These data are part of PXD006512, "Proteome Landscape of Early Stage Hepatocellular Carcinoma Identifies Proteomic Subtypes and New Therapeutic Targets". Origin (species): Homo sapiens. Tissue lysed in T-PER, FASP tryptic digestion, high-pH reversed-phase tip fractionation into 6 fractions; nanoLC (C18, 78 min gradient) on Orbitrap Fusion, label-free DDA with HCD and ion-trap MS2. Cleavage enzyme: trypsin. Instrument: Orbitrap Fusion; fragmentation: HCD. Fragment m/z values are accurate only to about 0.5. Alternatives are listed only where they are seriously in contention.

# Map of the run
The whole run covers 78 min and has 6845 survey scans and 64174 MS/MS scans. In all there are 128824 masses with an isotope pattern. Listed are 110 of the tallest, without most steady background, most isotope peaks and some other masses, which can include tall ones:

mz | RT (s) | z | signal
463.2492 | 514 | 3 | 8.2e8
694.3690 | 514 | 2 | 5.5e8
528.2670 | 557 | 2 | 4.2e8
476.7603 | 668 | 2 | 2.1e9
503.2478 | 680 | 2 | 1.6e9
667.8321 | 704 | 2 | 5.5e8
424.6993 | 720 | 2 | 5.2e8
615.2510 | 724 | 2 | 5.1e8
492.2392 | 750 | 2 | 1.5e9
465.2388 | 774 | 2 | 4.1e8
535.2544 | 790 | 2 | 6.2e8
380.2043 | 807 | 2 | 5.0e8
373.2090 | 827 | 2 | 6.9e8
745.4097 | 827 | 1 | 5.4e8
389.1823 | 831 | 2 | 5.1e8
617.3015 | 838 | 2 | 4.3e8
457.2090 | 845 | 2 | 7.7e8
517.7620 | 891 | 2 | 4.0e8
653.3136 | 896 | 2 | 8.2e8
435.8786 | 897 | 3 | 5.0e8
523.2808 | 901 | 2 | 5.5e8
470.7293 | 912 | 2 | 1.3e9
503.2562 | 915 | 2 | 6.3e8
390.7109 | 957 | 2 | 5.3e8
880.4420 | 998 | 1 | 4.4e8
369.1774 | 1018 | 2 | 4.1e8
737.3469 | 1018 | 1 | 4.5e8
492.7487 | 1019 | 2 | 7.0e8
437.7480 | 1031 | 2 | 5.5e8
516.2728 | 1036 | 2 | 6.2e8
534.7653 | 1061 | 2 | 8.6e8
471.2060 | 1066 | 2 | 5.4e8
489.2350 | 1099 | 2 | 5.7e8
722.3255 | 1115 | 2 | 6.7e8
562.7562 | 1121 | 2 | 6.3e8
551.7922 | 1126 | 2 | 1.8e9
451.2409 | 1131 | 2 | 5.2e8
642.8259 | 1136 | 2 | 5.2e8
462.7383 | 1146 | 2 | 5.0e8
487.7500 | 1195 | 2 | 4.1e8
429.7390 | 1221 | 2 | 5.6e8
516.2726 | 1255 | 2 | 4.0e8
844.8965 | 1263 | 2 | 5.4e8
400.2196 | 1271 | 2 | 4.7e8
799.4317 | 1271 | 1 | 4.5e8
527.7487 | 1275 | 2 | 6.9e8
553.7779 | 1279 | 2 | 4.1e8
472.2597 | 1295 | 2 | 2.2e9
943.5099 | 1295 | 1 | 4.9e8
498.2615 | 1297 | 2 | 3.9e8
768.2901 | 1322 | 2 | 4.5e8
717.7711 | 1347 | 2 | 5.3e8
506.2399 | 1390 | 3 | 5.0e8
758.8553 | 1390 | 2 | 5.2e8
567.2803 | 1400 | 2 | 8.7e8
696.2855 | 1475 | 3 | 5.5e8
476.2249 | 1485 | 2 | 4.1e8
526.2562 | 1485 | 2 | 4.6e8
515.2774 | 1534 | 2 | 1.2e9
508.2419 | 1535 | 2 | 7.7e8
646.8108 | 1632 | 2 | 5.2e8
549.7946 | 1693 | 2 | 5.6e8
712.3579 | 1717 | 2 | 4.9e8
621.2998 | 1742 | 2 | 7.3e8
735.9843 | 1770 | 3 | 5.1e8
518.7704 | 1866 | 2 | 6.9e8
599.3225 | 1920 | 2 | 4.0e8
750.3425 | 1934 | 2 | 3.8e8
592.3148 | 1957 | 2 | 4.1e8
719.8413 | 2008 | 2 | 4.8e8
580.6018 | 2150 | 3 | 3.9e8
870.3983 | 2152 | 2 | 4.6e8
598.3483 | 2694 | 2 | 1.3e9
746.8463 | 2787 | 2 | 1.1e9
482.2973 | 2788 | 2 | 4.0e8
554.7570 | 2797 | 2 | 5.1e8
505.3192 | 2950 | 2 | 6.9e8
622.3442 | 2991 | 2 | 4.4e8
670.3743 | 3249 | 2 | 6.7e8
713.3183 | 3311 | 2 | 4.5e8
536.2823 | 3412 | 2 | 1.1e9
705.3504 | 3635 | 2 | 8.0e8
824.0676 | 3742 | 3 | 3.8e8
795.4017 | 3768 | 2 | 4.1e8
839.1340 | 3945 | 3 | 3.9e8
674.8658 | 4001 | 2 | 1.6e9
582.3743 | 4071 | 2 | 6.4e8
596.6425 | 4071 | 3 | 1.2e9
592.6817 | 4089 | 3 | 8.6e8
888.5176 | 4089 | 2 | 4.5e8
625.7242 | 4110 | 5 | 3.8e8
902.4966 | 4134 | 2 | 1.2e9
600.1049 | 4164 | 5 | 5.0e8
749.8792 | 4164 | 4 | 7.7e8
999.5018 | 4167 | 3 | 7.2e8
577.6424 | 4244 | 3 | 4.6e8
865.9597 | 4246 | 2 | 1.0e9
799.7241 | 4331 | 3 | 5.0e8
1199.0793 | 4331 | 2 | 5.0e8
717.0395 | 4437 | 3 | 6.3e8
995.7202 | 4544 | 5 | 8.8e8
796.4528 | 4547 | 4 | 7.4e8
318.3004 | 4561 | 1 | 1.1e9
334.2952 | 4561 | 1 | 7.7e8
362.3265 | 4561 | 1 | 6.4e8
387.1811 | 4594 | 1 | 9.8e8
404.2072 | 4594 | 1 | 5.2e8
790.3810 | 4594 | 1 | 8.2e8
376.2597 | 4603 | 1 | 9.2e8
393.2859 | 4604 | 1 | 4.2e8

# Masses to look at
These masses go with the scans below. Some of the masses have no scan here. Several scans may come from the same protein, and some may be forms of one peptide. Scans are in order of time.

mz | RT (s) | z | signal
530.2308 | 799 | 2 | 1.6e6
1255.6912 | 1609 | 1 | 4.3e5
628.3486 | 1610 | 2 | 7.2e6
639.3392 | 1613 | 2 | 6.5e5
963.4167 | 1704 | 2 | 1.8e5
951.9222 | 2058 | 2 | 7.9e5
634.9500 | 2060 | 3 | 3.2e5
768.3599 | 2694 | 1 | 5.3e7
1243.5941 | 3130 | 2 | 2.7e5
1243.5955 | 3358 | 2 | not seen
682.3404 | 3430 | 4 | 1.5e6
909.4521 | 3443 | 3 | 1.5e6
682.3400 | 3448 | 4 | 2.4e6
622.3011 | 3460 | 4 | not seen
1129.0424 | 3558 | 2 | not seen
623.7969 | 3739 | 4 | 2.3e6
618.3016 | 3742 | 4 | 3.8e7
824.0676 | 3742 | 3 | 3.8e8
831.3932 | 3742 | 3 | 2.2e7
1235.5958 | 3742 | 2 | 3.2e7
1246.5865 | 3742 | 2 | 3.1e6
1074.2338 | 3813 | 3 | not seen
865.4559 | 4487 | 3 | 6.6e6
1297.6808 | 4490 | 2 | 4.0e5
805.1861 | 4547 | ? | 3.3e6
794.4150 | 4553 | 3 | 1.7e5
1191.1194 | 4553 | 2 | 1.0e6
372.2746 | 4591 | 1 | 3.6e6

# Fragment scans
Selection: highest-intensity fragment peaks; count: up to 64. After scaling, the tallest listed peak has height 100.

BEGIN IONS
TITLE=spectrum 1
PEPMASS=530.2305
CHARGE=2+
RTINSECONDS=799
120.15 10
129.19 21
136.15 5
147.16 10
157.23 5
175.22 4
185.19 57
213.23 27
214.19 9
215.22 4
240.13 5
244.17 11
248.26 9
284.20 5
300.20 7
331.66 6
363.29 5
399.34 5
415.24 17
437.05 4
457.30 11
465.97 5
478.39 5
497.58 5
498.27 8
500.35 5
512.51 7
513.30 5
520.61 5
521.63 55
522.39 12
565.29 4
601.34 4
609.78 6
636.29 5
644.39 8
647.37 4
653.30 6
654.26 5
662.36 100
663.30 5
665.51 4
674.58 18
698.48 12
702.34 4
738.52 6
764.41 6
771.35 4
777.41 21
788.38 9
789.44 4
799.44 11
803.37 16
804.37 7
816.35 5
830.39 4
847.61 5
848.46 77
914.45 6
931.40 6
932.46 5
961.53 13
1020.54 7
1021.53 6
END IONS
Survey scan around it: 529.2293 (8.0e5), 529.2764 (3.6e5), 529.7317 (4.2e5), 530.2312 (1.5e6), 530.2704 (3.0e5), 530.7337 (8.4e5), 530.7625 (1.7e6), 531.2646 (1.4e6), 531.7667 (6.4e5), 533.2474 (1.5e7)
Possible identities:
  QQMENYPK and a sodium ion in place of a proton (+21.982 Da), position not fixed by the fragments | 90%
Source protein: CD63 antigen (CD63, P08962)
Peak identities: y1 = 147.16; y2 = 244.17; y6 = 803.37; y7 = 931.40; b5 = 653.30; b6 = 816.35; y1-H2O = 129.19; y7-NH3 = 914.45; y7-H2O++ = 457.30; b2-NH3 = 240.13; b5-NH3 = 636.29; b6-NH3 = 799.44; a6 = 788.38; parent-H2O++ = 521.63; imm Y = 136.15; y6 M+1 = 804.37

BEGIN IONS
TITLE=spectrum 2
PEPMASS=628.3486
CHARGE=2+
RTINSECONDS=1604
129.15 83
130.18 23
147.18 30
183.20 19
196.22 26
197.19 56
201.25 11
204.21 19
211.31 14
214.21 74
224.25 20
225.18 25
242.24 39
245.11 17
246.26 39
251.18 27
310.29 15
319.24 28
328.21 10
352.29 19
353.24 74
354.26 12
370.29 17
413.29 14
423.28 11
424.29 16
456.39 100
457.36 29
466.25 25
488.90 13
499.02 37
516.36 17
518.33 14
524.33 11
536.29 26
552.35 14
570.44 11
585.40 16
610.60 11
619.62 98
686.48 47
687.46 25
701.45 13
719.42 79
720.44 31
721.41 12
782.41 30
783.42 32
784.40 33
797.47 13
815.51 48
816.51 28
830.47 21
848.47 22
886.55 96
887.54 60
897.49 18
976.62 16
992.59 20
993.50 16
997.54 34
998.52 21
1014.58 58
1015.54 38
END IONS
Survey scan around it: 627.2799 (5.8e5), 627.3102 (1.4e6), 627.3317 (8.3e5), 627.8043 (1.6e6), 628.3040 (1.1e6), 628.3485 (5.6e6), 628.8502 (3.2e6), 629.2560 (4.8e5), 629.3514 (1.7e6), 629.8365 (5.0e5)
Possible identities:
  QLQAETEPIVK | 99%
Source protein: Eukaryotic translation initiation factor 3 subunit E (EIF3E, P60228)
Peak identities: y1 = 147.18; y2 = 246.26; y4 = 456.39; y5 = 585.40; y6 = 686.48; y7 = 815.51; y8 = 886.55; y9 = 1014.58; b2 = 242.24; b3 = 370.29; b5 = 570.44; b8 = 897.49; y1-H2O = 129.15; y7-H2O = 797.47; b2-H2O = 224.25; b2-NH3 = 225.18; b3-H2O = 352.29; b3-NH3 = 353.24; b4-H2O = 423.28; b4-NH3 = 424.29; b5-H2O = 552.35; b7-H2O = 782.41; b7-NH3 = 783.42; b9-H2O = 992.59; a2 = 214.21; a4 = 413.29; parent-H2O++ = 619.62; b3-NH3 M+1 = 354.26; y4 M+1 = 457.36; y6 M+1 = 687.46; y7 M+1 = 816.51; y8 M+1 = 887.54; y9 M+1 = 1015.54

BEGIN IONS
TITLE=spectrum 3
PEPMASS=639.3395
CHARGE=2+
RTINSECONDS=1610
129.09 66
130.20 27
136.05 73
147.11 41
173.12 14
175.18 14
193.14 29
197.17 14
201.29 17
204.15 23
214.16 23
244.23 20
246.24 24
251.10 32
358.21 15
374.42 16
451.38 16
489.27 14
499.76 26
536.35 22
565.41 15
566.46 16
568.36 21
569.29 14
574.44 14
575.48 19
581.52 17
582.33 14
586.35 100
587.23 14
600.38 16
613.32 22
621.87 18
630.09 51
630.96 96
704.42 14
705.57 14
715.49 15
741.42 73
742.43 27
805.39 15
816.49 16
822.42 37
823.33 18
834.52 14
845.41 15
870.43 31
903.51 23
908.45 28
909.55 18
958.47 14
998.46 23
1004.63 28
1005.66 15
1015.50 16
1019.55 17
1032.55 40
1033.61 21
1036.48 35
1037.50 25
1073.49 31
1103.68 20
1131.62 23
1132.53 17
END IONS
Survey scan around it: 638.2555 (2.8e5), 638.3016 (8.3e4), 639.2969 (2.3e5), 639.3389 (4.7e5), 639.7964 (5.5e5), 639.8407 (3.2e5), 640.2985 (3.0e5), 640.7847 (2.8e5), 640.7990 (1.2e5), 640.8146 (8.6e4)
Compared with scan 2, this peptide measures about 21.98 Da heavier. The peaks in common include scan 2's y1 and y2. Moved by the same mass: that scan's y8 to 908.45, y9 to 1036.48.
Possible identities:
  QLQAETEPIVK + a sodium ion in place of a proton (+21.982 Da) (site open) | 65%
Source protein: Eukaryotic translation initiation factor 3 subunit E (EIF3E, P60228), if the peptide is right
Peak identities: y1 = 147.11; y2 = 246.24; y8 = 908.45; y9 = 1036.48; y10++ = 575.48; b7 = 822.42; b9 = 1032.55; b10 = 1131.62; y1-H2O = 129.09; y9-NH3 = 1019.55; b7-NH3 = 805.39; b9-NH3 = 1015.50; a2 = 214.16; parent-H2O++ = 630.09; b7 M+1 = 823.33; y8 M+1 = 909.55; b9 M+1 = 1033.61; y9 M+1 = 1037.50; b10 M+1 = 1132.53

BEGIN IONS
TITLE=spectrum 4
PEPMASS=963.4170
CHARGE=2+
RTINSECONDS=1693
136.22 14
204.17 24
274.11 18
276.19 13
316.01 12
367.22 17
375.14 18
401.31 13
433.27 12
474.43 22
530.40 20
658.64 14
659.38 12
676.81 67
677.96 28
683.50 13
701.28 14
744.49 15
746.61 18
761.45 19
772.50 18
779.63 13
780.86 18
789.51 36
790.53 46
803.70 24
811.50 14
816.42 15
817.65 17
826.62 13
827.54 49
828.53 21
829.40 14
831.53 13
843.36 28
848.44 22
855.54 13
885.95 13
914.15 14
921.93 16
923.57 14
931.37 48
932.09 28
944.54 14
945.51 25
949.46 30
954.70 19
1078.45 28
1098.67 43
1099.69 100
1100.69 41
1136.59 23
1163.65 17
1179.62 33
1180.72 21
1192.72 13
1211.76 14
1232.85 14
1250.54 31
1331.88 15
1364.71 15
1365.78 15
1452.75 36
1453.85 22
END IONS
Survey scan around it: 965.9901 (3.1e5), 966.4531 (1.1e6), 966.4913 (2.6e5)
Possible identities:
  EGESASN[Deamidated]ATETSGPDMTIK | 95%
Source protein: PALM2-AKAP2 fusion protein (PALM2AKAP2, Q9Y2D5)
Peak identities: y7 = 761.45; y9 = 949.46; y11 = 1179.62; y12 = 1250.54; y13++ = 683.50; y14 = 1452.75; b3 = 316.01; b7-NH3 = 659.38; a4 = 375.14; b5 or y4-H2O = 474.43; y8 or b9 = 848.44; b11 or y10 = 1078.45; parent-H2O++ = 954.70; y11 M+1 = 1180.72; y14 M+1 = 1453.85

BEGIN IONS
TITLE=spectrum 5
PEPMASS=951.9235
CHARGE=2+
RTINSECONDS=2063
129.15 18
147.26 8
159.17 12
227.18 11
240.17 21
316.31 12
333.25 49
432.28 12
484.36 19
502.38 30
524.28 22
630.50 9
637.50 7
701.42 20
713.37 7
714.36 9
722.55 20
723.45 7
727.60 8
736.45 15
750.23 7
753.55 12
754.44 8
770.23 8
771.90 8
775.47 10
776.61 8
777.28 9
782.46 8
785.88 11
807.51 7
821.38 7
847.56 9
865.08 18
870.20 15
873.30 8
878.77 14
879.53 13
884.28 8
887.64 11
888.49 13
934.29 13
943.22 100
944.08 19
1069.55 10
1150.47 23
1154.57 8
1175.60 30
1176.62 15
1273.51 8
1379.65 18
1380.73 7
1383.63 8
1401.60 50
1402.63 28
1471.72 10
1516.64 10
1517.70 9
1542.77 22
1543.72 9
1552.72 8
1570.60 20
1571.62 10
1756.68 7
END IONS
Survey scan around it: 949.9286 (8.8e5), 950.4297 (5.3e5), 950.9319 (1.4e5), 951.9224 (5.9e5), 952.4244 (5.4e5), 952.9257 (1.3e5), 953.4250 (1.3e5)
Possible identities:
  EKEDPEPSTDGTYVWK + a sodium ion in place of a proton (+21.982 Da) (site open) | 90%
Source protein: Prenylcysteine oxidase 1 (PCYOX1, Q9UHG3)
Peak identities: y1 = 147.26; y2 = 333.25; y3 = 432.28; y6 = 753.55; y12 = 1401.60; y12++ = 701.42; y13 = 1516.64; y15++ = 887.64; b4 = 502.38; b6 = 750.23; b7 = 847.56; b8 = 934.29; b10 = 1150.47; b13 = 1471.72; b14 = 1570.60; b14++ = 785.88; b15 = 1756.68; y1-H2O = 129.15; y2-NH3 = 316.31; y12-H2O = 1383.63; b2-H2O = 240.17; b4-H2O = 484.36; b14-H2O = 1552.72; y6-NH3 or b13++ = 736.45; parent-H2O++ = 943.22; imm W = 159.17; y12 M+1 = 1402.63; y13 M+1 = 1517.70; b14 M+1 = 1571.62

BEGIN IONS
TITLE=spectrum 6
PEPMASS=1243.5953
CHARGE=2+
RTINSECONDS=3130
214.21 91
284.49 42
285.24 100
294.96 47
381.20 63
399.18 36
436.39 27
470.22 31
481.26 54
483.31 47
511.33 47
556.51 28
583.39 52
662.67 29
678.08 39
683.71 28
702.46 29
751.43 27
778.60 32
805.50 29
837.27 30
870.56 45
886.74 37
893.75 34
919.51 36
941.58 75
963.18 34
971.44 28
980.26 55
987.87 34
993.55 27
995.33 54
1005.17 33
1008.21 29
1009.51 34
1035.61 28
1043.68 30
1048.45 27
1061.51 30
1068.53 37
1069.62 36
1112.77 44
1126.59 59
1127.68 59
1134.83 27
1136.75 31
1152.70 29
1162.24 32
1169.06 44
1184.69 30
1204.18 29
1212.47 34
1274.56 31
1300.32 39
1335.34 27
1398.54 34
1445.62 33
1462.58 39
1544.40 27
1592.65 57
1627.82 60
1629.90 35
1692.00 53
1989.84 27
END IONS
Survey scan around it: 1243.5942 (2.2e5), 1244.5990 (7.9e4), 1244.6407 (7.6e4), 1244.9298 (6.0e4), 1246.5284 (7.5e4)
Possible identities:
  VNAVNPTVVM[Oxidation]TSMGQATWSDPHK | 85%
  VNAVNPTVVMTSM[Oxidation]GQATWSDPHK | 15%
The peaks do not settle the modification site.
Source protein: L-xylulose reductase (DCXR, Q7Z4W1)
Peak identities (top candidate): y2 = 284.49; y3 = 381.20; y5 = 583.39; y7 = 870.56; y8 = 941.58; y10 = 1126.59; y13 = 1445.62; y14 = 1592.65; y15 = 1692.00; y18++ = 995.33; b2 = 214.21; b3 = 285.24; y6-H2O = 751.43; b5-NH3 = 481.26

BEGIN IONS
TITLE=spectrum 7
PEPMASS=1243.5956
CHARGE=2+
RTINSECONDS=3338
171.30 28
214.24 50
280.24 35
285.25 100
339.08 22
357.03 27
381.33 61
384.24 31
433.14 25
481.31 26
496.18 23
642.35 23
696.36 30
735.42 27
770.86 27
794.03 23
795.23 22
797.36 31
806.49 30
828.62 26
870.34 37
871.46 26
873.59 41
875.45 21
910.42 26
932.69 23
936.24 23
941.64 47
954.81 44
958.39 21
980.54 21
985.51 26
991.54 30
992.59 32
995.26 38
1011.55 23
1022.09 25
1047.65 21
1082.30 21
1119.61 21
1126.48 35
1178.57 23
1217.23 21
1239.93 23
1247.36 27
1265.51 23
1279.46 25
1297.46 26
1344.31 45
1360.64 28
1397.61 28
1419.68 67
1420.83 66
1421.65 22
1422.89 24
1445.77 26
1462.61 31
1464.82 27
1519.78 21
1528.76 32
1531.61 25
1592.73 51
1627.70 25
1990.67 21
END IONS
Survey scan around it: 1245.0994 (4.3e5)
The same precursor as scan 6, but 3 min later. Shared peaks include that scan's b3, y3, y7, y8, y10, y13, y14 and y18++.
Possible identities:
  VNAVNPTVVM[Oxidation]TSMGQATWSDPHK | 75%
  VNAVNPTVVMTSM[Oxidation]GQATWSDPHK | 25%
The peaks do not settle the modification site.
Source protein: L-xylulose reductase (DCXR, Q7Z4W1)
Peak identities (top candidate): y3 = 381.33; y4 = 496.18; y7 = 870.34; y8 = 941.64; y10 = 1126.48; y12 = 1344.31; y13 = 1445.77; y14 = 1592.73; y18++ = 995.26; b2 = 214.24; b3 = 285.25; b4 = 384.24; b7 = 696.36; b13 = 1360.64; b5-NH3 = 481.31; b15-NH3 = 1528.76; y7 M+1 = 871.46

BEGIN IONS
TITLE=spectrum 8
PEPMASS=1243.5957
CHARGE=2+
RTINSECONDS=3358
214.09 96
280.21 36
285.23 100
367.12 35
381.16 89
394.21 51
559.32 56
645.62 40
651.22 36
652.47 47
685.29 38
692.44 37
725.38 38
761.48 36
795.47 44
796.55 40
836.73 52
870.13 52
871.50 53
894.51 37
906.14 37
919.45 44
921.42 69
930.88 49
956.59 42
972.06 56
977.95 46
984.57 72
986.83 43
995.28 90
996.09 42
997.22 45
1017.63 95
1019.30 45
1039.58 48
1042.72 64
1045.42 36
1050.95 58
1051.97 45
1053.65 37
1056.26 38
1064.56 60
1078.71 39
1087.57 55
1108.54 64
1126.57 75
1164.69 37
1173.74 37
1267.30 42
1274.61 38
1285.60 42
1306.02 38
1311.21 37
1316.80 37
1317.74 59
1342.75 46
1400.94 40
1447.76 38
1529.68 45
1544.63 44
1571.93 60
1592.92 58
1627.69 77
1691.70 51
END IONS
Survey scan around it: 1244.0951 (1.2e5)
Same precursor as scan 6, but 4 min later. A modification may sit on another residue here, which would move the fragments between the two sites. Recurring here: scan 6's b2, b3, y3, y14, y15 and y18++.
Possible identities:
  VNAVNPTVVMTSM[Oxidation]GQATWSDPHK | 70%
  VNAVNPTVVM[Oxidation]TSMGQATWSDPHK | 20%
The peaks do not settle the modification site.
Source protein: L-xylulose reductase (DCXR, Q7Z4W1)
Peak identities (top candidate): y3 = 381.16; y14 = 1592.92; y15 = 1691.70; y18++ = 995.28; b2 = 214.09; b3 = 285.23; b8 = 795.47; b9 = 894.51; b4-NH3 = 367.12; y10 or b11 = 1126.57

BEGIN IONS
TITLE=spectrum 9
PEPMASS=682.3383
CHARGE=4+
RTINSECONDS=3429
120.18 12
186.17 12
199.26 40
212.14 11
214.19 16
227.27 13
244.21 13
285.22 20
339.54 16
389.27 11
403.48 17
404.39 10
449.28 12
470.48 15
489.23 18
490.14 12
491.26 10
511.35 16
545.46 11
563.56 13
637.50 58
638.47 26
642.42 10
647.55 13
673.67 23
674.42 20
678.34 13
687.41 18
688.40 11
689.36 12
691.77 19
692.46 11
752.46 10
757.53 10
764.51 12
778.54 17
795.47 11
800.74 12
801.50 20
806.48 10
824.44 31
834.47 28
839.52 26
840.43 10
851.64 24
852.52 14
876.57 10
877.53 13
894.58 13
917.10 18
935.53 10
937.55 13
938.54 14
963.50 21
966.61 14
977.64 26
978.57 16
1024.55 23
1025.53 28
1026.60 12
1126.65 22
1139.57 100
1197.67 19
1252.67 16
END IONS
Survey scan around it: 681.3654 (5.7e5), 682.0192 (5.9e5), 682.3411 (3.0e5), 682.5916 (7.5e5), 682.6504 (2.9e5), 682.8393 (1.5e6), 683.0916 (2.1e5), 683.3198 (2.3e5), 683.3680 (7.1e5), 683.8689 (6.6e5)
Possible identities:
  VNAVNPTVVMTSMGQATWSDPHK[Carbamidomethyl]AK | 45%
  VNAVNPTVVMTSMGQATWSDPHKAK[Carbamidomethyl] | 20%
  VNAVNPTVVMTSMGQATWSDPH[Carbamidomethyl]KAK | 10%
The peaks do not settle the modification site.
Source protein: L-xylulose reductase (DCXR, Q7Z4W1), if the peptide is right
Peak identities (top candidate): y3 = 403.48; y5 = 637.50; y6 = 752.46; y7 = 839.52; y8 = 1025.53; y10 = 1197.67; y13++ = 757.53; y16++ = 917.10; y17++ = 966.61; b2 = 214.19; b3 = 285.22; b8 = 795.47; b9 = 894.58; b9-NH3 = 877.53; b18-H2O++ = 935.53; a2 = 186.17; y15++ or b17++ = 851.64; b9-H2O or y24+++ = 876.57; y9 or b11 = 1126.65; y5 M+1 = 638.47; y7 M+1 = 840.43; y8 M+1 = 1026.60

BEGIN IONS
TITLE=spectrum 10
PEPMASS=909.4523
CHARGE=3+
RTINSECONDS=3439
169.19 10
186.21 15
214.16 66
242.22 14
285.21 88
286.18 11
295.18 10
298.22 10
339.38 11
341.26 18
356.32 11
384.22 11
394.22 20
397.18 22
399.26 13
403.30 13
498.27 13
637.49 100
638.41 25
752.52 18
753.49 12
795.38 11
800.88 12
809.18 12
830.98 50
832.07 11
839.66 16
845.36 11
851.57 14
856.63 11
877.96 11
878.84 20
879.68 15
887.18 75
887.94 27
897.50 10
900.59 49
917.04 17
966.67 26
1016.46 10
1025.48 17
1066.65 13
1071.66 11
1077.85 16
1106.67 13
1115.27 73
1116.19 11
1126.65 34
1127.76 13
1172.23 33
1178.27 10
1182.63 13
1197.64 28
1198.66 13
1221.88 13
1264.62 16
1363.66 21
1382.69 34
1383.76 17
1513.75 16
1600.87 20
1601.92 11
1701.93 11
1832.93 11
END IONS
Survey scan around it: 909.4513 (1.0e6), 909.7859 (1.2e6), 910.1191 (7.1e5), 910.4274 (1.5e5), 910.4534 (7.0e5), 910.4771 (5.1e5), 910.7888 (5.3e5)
Compared with scan 6, this peptide measures about 240.16 Da heavier. Shared peaks include that scan's b2 and b3. Shifted by that mass, divided by the ion's charge: that scan's y14 to 1832.93 (y16 here), y18++ to 1115.27 (y20++ here).
Possible identities:
  VNAVNPTVVMTSMGQATWSDPHK[Carbamidomethyl]AK | 60%
  VNAVNPTVVMTSMGQATWSDPHKAK[Carbamidomethyl] | 10%
The peaks do not settle the modification site.
Source protein: L-xylulose reductase (DCXR, Q7Z4W1), if the peptide is right
Peak identities (top candidate): y3 = 403.30; y5 = 637.49; y6 = 752.52; y8 = 1025.48; y10 = 1197.64; y12 = 1382.69; y13 = 1513.75; y16 = 1832.93; y16++ = 917.04; y17++ = 966.67; y18++ = 1016.46; y19++ = 1066.65; y20++ = 1115.27; y21++ = 1172.23; y22++ = 1221.88; b2 = 214.16; b3 = 285.21; b4 = 384.22; b5 = 498.27; b6++ = 298.22; b8 = 795.38; a2 = 186.21; a4 = 356.32; y14++ or b16++ = 800.88; y15++ or b17++ = 851.57; y9 or b11 = 1126.65; b16 or y14 = 1600.87; b17 or y15 = 1701.93; y5 M+1 = 638.41; y10 M+1 = 1198.66

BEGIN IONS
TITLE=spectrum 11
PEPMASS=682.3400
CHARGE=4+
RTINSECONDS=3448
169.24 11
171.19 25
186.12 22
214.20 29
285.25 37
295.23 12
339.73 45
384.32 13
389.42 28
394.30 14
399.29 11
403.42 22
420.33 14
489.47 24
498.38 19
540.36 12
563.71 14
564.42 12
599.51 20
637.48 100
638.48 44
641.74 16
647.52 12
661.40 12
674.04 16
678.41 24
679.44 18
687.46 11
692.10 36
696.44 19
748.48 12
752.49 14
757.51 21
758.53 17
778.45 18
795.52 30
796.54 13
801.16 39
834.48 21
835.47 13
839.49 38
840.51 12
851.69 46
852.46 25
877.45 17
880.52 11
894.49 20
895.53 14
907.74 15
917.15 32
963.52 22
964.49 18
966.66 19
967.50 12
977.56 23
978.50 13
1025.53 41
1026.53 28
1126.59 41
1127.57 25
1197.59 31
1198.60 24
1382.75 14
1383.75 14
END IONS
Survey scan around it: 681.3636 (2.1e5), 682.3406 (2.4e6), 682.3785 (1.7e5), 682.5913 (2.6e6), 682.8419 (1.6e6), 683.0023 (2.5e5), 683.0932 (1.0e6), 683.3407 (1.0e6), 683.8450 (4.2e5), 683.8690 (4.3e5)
Possible identities:
  VNAVNPTVVMTSMGQATWSDPHK[Carbamidomethyl]AK | 45%
  VNAVNPTVVMTSMGQATWSDPHKAK[Carbamidomethyl] | 20%
  VNAVNPTVVMTSMGQATWSDPH[Carbamidomethyl]KAK | 5%
The peaks do not settle the modification site.
Source protein: L-xylulose reductase (DCXR, Q7Z4W1), if the peptide is right
Peak identities (top candidate): y3 = 403.42; y4 = 540.36; y5 = 637.48; y6 = 752.49; y7 = 839.49; y7++ = 420.33; y8 = 1025.53; y9 = 1126.59; y10 = 1197.59; y10++ = 599.51; y12 = 1382.75; y12++ = 692.10; y13++ = 757.51; y16++ = 917.15; y17++ = 966.66; b2 = 214.20; b3 = 285.25; b4 = 384.32; b5 = 498.38; b7 = 696.44; b8 = 795.52; b9 = 894.49; y13-H2O++ = 748.48; b7-H2O = 678.41; b8-NH3 = 778.45; a2 = 186.12; y14++ or b16++ = 801.16; y15++ or b17++ = 851.69; y5 M+1 = 638.48; b8 M+1 = 796.54; y7 M+1 = 840.51; b9 M+1 = 895.53; y8 M+1 = 1026.53; y9 M+1 = 1127.57; y10 M+1 = 1198.60

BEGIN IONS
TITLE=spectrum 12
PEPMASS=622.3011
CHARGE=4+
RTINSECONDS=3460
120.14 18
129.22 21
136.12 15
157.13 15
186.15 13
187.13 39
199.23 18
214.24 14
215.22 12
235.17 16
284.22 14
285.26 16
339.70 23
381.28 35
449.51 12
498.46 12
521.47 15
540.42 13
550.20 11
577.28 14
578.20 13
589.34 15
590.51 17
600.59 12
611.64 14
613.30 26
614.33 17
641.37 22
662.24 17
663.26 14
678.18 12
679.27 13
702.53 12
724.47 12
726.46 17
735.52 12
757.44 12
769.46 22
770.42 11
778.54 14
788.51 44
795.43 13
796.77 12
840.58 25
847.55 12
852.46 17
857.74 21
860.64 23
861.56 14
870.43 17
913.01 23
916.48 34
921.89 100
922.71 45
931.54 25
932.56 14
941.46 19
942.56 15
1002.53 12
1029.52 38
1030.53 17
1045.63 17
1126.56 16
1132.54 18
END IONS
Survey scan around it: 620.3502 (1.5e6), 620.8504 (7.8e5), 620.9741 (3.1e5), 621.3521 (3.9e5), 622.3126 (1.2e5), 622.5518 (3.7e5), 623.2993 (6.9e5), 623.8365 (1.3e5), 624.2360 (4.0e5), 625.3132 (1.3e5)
Same neutral mass as scan 6, in a different charge state, but 5 min later. Recurring here: scan 6's b2, b3, y2, y3, y7, y8 and y10.
Possible identities:
  VNAVNPTVVM[Oxidation]TSMGQATWSDPHK | 55%
  VNAVNPTVVMTSM[Oxidation]GQATWSDPHK | 40%
The peaks do not settle the modification site.
Source protein: L-xylulose reductase (DCXR, Q7Z4W1)
Peak identities (top candidate): y2 = 284.22; y3 = 381.28; y6 = 769.46; y7 = 870.43; y8 = 941.46; y10 = 1126.56; b2 = 214.24; b3 = 285.26; b5 = 498.46; b8 = 795.43; y1-H2O = 129.22; y7-H2O = 852.46; b6-H2O = 577.28; a2 = 186.15; y14++ or y22+++ = 796.77; y6 M+1 = 770.42

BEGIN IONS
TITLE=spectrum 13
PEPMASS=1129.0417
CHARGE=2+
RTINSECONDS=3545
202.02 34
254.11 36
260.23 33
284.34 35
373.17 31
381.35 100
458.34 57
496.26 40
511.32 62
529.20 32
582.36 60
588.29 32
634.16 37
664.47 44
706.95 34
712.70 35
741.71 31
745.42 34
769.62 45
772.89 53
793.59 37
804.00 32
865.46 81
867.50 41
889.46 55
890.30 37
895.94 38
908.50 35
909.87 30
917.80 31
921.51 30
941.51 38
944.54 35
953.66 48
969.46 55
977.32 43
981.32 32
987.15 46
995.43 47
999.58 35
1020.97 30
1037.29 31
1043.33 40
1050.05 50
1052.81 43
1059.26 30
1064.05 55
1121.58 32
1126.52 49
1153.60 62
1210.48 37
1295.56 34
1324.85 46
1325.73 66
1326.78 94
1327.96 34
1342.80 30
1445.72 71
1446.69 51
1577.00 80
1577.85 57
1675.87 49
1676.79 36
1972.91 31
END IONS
Compared with scan 6, this peptide measures about 229.11 Da lighter. Shared peaks include that scan's y2, y3, y8, y10 and y13.
Possible identities:
  AVNPTVVMTSMGQATWSDPHK | 99%
Source protein: L-xylulose reductase (DCXR, Q7Z4W1)
Peak identities: y2 = 284.34; y3 = 381.35; y4 = 496.26; y6 = 769.62; y8 = 941.51; y10 = 1126.52; y13 = 1445.72; y14 = 1577.00; y15 = 1675.87; y18 = 1972.91; y18++ = 987.15; b6 = 582.36; b7-NH3 = 664.47; y13 M+1 = 1446.69; y14 M+1 = 1577.85; y15 M+1 = 1676.79

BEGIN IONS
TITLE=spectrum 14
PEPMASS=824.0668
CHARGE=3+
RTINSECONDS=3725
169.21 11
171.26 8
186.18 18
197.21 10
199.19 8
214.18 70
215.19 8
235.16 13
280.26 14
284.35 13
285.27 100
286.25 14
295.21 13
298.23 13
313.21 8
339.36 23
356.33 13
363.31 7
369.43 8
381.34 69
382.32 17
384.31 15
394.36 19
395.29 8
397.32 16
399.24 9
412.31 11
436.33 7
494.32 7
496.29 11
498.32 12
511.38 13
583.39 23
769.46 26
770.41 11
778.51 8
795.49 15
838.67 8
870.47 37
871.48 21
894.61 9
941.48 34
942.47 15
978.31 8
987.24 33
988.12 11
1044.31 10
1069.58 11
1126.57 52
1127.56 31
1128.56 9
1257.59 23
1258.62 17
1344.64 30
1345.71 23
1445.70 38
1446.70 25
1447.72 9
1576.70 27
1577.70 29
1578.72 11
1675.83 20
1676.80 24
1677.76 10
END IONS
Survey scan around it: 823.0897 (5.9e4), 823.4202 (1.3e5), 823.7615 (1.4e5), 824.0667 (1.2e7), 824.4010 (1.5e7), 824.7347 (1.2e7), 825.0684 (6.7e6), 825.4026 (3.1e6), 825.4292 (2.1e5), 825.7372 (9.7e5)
Against scan 6, the neutral mass is about 16.00 Da lighter. Shared peaks include scan 6's b3, y2, y3, y5, y7, y8, y10 and y13. Shifted by that mass, divided by the ion's charge: that scan's y14 to 1576.70, y15 to 1675.83, y18++ to 987.24.
Possible identities:
  VNAVNPTVVMTSMGQATWSDPHK | 99%
Source protein: L-xylulose reductase (DCXR, Q7Z4W1)
Peak identities: y2 = 284.35; y3 = 381.34; y4 = 496.29; y5 = 583.39; y6 = 769.46; y7 = 870.47; y8 = 941.48; y9 = 1069.58; y10 = 1126.57; y11 = 1257.59; y12 = 1344.64; y13 = 1445.70; y14 = 1576.70; y15 = 1675.83; y15++ = 838.67; y18++ = 987.24; y19++ = 1044.31; b2 = 214.18; b3 = 285.27; b4 = 384.31; b5 = 498.32; b6++ = 298.23; b8 = 795.49; b9 = 894.61; y3-H2O = 363.31; b2-NH3 = 197.21; b8-NH3 = 778.51; a2 = 186.18; a4 = 356.33; y3 M+1 = 382.32; y6 M+1 = 770.41; y7 M+1 = 871.48; y8 M+1 = 942.47; y10 M+1 = 1127.56; y11 M+1 = 1258.62; y12 M+1 = 1345.71; y13 M+1 = 1446.70; y14 M+1 = 1577.70; y15 M+1 = 1676.80

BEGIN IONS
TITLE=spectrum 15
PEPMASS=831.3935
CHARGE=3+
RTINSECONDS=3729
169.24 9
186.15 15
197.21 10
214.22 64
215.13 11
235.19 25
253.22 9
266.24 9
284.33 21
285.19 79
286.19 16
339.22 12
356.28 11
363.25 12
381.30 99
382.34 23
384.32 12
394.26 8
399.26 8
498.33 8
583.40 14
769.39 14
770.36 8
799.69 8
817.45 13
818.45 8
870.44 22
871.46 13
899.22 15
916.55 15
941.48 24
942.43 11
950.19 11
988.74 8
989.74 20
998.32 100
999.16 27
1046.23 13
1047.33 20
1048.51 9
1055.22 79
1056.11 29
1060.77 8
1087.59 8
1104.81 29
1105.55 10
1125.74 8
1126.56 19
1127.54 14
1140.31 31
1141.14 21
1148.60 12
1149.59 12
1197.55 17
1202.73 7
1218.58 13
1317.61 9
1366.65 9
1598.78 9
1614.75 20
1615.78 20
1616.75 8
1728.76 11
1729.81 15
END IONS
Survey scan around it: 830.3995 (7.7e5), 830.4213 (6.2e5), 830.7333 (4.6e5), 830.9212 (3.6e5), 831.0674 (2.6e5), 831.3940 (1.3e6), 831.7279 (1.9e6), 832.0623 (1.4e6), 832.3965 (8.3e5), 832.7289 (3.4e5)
Possible identities: none found

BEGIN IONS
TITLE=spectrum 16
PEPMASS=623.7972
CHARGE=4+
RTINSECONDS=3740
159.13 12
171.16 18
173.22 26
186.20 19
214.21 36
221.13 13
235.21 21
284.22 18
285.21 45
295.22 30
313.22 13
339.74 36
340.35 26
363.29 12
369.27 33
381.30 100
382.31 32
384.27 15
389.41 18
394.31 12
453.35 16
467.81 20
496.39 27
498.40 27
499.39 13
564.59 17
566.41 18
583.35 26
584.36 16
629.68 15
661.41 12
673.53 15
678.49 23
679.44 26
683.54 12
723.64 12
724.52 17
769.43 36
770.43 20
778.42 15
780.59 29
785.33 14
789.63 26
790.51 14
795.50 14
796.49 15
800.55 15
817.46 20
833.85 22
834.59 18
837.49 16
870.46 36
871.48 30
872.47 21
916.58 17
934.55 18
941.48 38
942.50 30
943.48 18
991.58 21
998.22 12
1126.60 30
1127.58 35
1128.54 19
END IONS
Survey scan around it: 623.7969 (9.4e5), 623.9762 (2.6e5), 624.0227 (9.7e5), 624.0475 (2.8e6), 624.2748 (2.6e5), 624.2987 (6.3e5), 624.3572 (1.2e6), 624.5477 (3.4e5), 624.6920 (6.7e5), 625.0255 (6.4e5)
Possible identities: not identified

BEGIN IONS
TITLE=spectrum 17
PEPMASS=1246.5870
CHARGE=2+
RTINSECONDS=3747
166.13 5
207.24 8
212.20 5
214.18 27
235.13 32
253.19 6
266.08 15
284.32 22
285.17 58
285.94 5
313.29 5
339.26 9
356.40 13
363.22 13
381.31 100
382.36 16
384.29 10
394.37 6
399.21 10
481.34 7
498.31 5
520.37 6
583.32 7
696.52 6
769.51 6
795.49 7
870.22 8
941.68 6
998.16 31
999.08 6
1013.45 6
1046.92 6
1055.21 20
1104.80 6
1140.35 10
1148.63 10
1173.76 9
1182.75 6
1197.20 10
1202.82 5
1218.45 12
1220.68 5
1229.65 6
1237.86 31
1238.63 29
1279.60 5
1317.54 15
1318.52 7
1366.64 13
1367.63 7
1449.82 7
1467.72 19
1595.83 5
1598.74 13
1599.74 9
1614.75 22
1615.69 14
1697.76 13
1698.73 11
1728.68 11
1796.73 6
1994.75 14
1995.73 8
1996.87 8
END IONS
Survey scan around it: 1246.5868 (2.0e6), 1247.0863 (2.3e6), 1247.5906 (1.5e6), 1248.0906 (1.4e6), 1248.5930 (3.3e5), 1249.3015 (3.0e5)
Possible identities: no reliable match

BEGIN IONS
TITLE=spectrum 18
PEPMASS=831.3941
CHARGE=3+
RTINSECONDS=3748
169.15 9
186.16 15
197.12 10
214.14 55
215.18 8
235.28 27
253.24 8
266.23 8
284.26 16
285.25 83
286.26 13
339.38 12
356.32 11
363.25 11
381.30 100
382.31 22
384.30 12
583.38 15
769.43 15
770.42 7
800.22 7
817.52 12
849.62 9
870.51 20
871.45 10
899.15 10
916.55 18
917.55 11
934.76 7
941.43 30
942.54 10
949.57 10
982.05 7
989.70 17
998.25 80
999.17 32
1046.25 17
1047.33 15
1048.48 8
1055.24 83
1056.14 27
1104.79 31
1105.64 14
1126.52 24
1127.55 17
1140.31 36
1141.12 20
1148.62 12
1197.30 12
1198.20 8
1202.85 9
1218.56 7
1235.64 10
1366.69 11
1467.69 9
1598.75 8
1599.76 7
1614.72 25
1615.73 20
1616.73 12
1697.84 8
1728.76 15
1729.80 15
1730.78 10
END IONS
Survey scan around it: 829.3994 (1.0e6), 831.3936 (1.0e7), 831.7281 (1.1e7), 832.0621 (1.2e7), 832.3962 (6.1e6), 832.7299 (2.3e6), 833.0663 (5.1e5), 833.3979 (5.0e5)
Possible identities: unidentified

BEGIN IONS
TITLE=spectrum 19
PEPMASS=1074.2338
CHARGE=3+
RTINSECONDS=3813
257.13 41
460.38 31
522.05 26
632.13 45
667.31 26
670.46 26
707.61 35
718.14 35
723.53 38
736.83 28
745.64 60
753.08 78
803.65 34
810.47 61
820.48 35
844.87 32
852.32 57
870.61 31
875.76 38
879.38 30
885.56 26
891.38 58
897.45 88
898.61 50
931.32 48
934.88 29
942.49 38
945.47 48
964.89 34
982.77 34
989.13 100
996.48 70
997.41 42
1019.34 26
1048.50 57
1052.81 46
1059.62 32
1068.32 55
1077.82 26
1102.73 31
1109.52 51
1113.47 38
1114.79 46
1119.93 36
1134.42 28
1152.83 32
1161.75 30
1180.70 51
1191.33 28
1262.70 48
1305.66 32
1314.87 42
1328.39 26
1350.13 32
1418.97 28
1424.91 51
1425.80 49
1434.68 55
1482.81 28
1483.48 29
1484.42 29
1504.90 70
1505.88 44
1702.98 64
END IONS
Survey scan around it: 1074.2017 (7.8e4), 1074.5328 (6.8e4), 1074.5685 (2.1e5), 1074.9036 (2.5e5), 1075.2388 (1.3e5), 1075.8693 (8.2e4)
Possible identities:
  QGAPPAAGQGGALVELTPTPGGLALVSPYHTHR | 90%
Source protein: Uncharacterized protein C1orf50 (C1orf50, Q9BV19)
Peak identities: y6 = 810.47; y7 = 897.45; y8 = 996.48; y9 = 1109.52; y10 = 1180.70; y14 = 1504.90; y15++ = 803.65; y16 = 1702.98; y16++ = 852.32; y26++ = 1314.87; y27++ = 1350.13; y29++ = 1434.68; y30++ = 1482.81; y30+++ = 989.13; b3 = 257.13; b22++ = 964.89; b25++ = 1113.47; b13-NH3 = 1059.62; parent-H2O+++ = 1068.32; y7 M+1 = 898.61; y8 M+1 = 997.41; y14 M+1 = 1505.88

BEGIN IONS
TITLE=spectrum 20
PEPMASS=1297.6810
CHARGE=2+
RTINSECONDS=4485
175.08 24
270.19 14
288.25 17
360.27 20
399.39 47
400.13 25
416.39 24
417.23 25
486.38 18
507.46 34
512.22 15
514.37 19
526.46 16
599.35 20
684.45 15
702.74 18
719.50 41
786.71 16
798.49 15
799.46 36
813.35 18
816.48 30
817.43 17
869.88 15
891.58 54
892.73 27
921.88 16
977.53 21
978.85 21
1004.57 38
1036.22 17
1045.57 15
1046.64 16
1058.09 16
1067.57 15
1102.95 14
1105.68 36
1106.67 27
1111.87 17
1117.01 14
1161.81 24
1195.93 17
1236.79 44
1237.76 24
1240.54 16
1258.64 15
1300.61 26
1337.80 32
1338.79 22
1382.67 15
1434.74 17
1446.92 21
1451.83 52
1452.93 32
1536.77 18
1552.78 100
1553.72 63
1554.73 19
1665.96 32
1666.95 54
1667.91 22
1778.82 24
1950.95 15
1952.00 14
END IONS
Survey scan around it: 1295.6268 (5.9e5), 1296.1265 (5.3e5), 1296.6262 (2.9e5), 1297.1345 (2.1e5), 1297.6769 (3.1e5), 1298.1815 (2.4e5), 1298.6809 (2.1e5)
Possible identities:
  SVTELNGDIITNTMTLGDIVFK[Carbamidomethyl]R | 90%
Source protein: Fatty acid-binding protein, liver (FABP1, P07148) (or a close relative)
Peak identities: y1 = 175.08; y2 = 360.27; y3 = 507.46; y5 = 719.50; y7 = 891.58; y8 = 1004.57; y9 = 1105.68; y10 = 1236.79; y11 = 1337.80; y12 = 1451.83; y13 = 1552.78; y14 = 1665.96; y17 = 1950.95; b3 = 288.25; b4 = 417.23; b8 = 816.48; y12-NH3 = 1434.74; b3-H2O = 270.19; b4-H2O = 399.39; b5-H2O = 512.22; b7-NH3 = 684.45; b8-H2O = 798.49; b8-NH3 = 799.46; b8 M+1 = 817.43; y7 M+1 = 892.73; y9 M+1 = 1106.67; y10 M+1 = 1237.76; y11 M+1 = 1338.79; y12 M+1 = 1452.93; y13 M+1 = 1553.72; y17 M+1 = 1952.00

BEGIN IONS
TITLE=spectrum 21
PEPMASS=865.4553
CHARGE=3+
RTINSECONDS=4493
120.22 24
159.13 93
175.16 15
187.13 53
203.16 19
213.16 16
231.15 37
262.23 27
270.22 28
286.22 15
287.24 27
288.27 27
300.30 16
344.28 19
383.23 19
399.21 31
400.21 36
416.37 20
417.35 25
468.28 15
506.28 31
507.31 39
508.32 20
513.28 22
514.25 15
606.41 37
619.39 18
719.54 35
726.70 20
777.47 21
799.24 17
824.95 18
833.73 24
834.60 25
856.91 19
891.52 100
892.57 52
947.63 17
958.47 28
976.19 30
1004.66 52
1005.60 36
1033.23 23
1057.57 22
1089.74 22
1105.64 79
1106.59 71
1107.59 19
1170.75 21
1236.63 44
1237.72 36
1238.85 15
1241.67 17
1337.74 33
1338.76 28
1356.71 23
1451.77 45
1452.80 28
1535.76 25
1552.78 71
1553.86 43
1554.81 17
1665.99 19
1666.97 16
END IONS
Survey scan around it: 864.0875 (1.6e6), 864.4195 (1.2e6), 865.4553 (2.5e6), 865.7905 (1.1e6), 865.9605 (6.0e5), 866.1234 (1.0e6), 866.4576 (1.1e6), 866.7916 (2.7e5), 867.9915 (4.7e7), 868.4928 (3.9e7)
Same neutral mass as scan 20, in a different charge state and at about the same time. The peaks in common include scan 20's y7, y8, y9, y10, y11, y12, y13 and y14.
Possible identities:
  SVTELNGDIITNTMTLGDIVFK[Carbamidomethyl]R | 70%
Source protein: Fatty acid-binding protein, liver (FABP1, P07148) (or a close relative), if the peptide is right
Peak identities: y1 = 175.16; y3 = 507.31; y4 = 606.41; y5 = 719.54; y6 = 834.60; y7 = 891.52; y8 = 1004.66; y9 = 1105.64; y10 = 1236.63; y11 = 1337.74; y12 = 1451.77; y13 = 1552.78; y14 = 1665.99; y14++ = 833.73; y16++ = 947.63; y17++ = 976.19; y18++ = 1033.23; y19++ = 1089.74; b2 = 187.13; b3 = 288.27; b4 = 417.35; y13-NH3 = 1535.76; b3-H2O = 270.22; b4-H2O = 399.21; a2 = 159.13; y12++ or y19+++ = 726.70; imm F = 120.22; y7 M+1 = 892.57; y8 M+1 = 1005.60; y10 M+1 = 1237.72; y11 M+1 = 1338.76; y12 M+1 = 1452.80; y13 M+1 = 1553.86; y14 M+1 = 1666.97

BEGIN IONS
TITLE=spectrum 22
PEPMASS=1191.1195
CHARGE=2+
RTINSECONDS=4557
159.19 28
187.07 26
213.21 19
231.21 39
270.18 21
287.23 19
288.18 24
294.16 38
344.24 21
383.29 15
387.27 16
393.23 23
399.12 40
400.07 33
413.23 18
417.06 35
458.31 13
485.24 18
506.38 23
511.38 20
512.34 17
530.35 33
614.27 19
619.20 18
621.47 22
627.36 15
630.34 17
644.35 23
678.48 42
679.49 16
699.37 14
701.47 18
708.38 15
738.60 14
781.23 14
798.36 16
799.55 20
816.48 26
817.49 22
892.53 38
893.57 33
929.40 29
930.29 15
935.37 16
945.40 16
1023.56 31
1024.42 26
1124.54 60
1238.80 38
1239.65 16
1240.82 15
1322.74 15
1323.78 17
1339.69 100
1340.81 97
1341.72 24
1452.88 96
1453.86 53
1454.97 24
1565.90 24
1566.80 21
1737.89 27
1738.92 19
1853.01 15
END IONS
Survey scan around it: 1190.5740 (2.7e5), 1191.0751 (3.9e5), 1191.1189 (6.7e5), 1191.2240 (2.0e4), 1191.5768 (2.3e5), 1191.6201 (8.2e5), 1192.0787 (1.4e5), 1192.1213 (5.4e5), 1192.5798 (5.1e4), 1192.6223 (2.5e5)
Compared with scan 20, this peptide measures about 213.12 Da lighter. Shared peaks include that scan's b3, b4 and b8. Moved by the same mass: that scan's y3 to 294.16 (y2 here), y5 to 506.38 (y4 here), y7 to 678.48 (y6 here), y9 to 892.53 (y8 here), y10 to 1023.56 (y9 here).
Possible identities:
  SVTELNGDIITNTMTLGDIVFK | 99%
Source protein: Fatty acid-binding protein, liver (FABP1, P07148) (or a close relative)
Peak identities: y2 = 294.16; y3 = 393.23; y4 = 506.38; y5 = 621.47; y6 = 678.48; y8 = 892.53; y9 = 1023.56; y10 = 1124.54; y11 = 1238.80; y12 = 1339.69; y13 = 1452.88; y14 = 1565.90; y16 = 1737.89; b2 = 187.07; b3 = 288.18; b4 = 417.06; b5 = 530.35; b6 = 644.35; b7 = 701.47; b8 = 816.48; b9 = 929.40; y12-NH3 = 1322.74; b3-H2O = 270.18; b4-H2O = 399.12; b6-NH3 = 627.36; b8-H2O = 798.36; a2 = 159.19; y6 M+1 = 679.49; b9 M+1 = 930.29; y12 M+1 = 1340.81; y13 M+1 = 1453.86; y14 M+1 = 1566.80; y16 M+1 = 1738.92

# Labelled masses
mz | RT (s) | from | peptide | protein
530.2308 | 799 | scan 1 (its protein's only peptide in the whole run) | QQMENYPK with a sodium ion in place of a proton (+21.982 Da) (unlocalised) | CD63 (rests on one peptide)
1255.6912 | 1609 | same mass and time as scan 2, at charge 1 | QLQAETEPIVK | EIF3E
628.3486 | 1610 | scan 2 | QLQAETEPIVK | EIF3E
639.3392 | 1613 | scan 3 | QLQAETEPIVK + a sodium ion in place of a proton (+21.982 Da) (site open) (uncertain) | EIF3E, if the peptide is right
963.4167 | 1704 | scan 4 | EGESASN[Deamidated]ATETSGPDMTIK | PALM2AKAP2
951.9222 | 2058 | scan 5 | EKEDPEPSTDGTYVWK, carrying a sodium ion in place of a proton (+21.982 Da) at an undetermined site | PCYOX1
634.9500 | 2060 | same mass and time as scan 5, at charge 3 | EKEDPEPSTDGTYVWK, carrying a sodium ion in place of a proton (+21.982 Da) at an undetermined site | PCYOX1
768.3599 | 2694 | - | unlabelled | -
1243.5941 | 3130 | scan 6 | VNAVNPTVVM[Oxidation]TSMGQATWSDPHK (site uncertain) | DCXR
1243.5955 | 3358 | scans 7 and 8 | VNAVNPTVVM[Oxidation]TSMGQATWSDPHK (site uncertain) | DCXR
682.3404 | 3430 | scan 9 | VNAVNPTVVMTSMGQATWSDPHK[Carbamidomethyl]AK (only a guess) | DCXR, if the peptide is right
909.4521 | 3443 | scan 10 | VNAVNPTVVMTSMGQATWSDPHK[Carbamidomethyl]AK (uncertain) | DCXR, if the peptide is right
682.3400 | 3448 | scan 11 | VNAVNPTVVMTSMGQATWSDPHK[Carbamidomethyl]AK (only a guess) | DCXR, if the peptide is right
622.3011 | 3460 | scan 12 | VNAVNPTVVM[Oxidation]TSMGQATWSDPHK (site uncertain) | DCXR
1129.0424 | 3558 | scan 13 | AVNPTVVMTSMGQATWSDPHK | DCXR
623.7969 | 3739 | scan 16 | unlabelled | -
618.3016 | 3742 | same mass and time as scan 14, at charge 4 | VNAVNPTVVMTSMGQATWSDPHK | DCXR
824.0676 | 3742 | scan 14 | VNAVNPTVVMTSMGQATWSDPHK | DCXR
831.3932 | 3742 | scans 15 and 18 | unlabelled | -
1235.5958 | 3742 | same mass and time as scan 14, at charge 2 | VNAVNPTVVMTSMGQATWSDPHK | DCXR
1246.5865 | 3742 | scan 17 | unlabelled | -
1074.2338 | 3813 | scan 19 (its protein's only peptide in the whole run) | QGAPPAAGQGGALVELTPTPGGLALVSPYHTHR | C1orf50 (rests on one peptide)
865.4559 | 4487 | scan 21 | SVTELNGDIITNTMTLGDIVFK[Carbamidomethyl]R (uncertain) | FABP1 (or a close relative), if the peptide is right
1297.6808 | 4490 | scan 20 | SVTELNGDIITNTMTLGDIVFK[Carbamidomethyl]R | FABP1 (or a close relative)
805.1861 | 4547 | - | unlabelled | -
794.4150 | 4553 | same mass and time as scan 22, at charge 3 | SVTELNGDIITNTMTLGDIVFK | FABP1 (or a close relative)
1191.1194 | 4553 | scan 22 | SVTELNGDIITNTMTLGDIVFK | FABP1 (or a close relative)
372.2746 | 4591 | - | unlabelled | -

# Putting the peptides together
- Scans 6, 7, 8, 12, 13 and 14: 2 peptides of L-xylulose reductase (DCXR, Q7Z4W1). These scans cover residues 174-196 of its 244 residues. Scans 9, 10 and 11 may belong here too.
- Scans 20 and 22: 2 peptides of Fatty acid-binding protein, liver (FABP1, P07148). These scans cover residues 100-122 of its 127 residues. Each could also come from a close relative. Scan 21 may belong here too.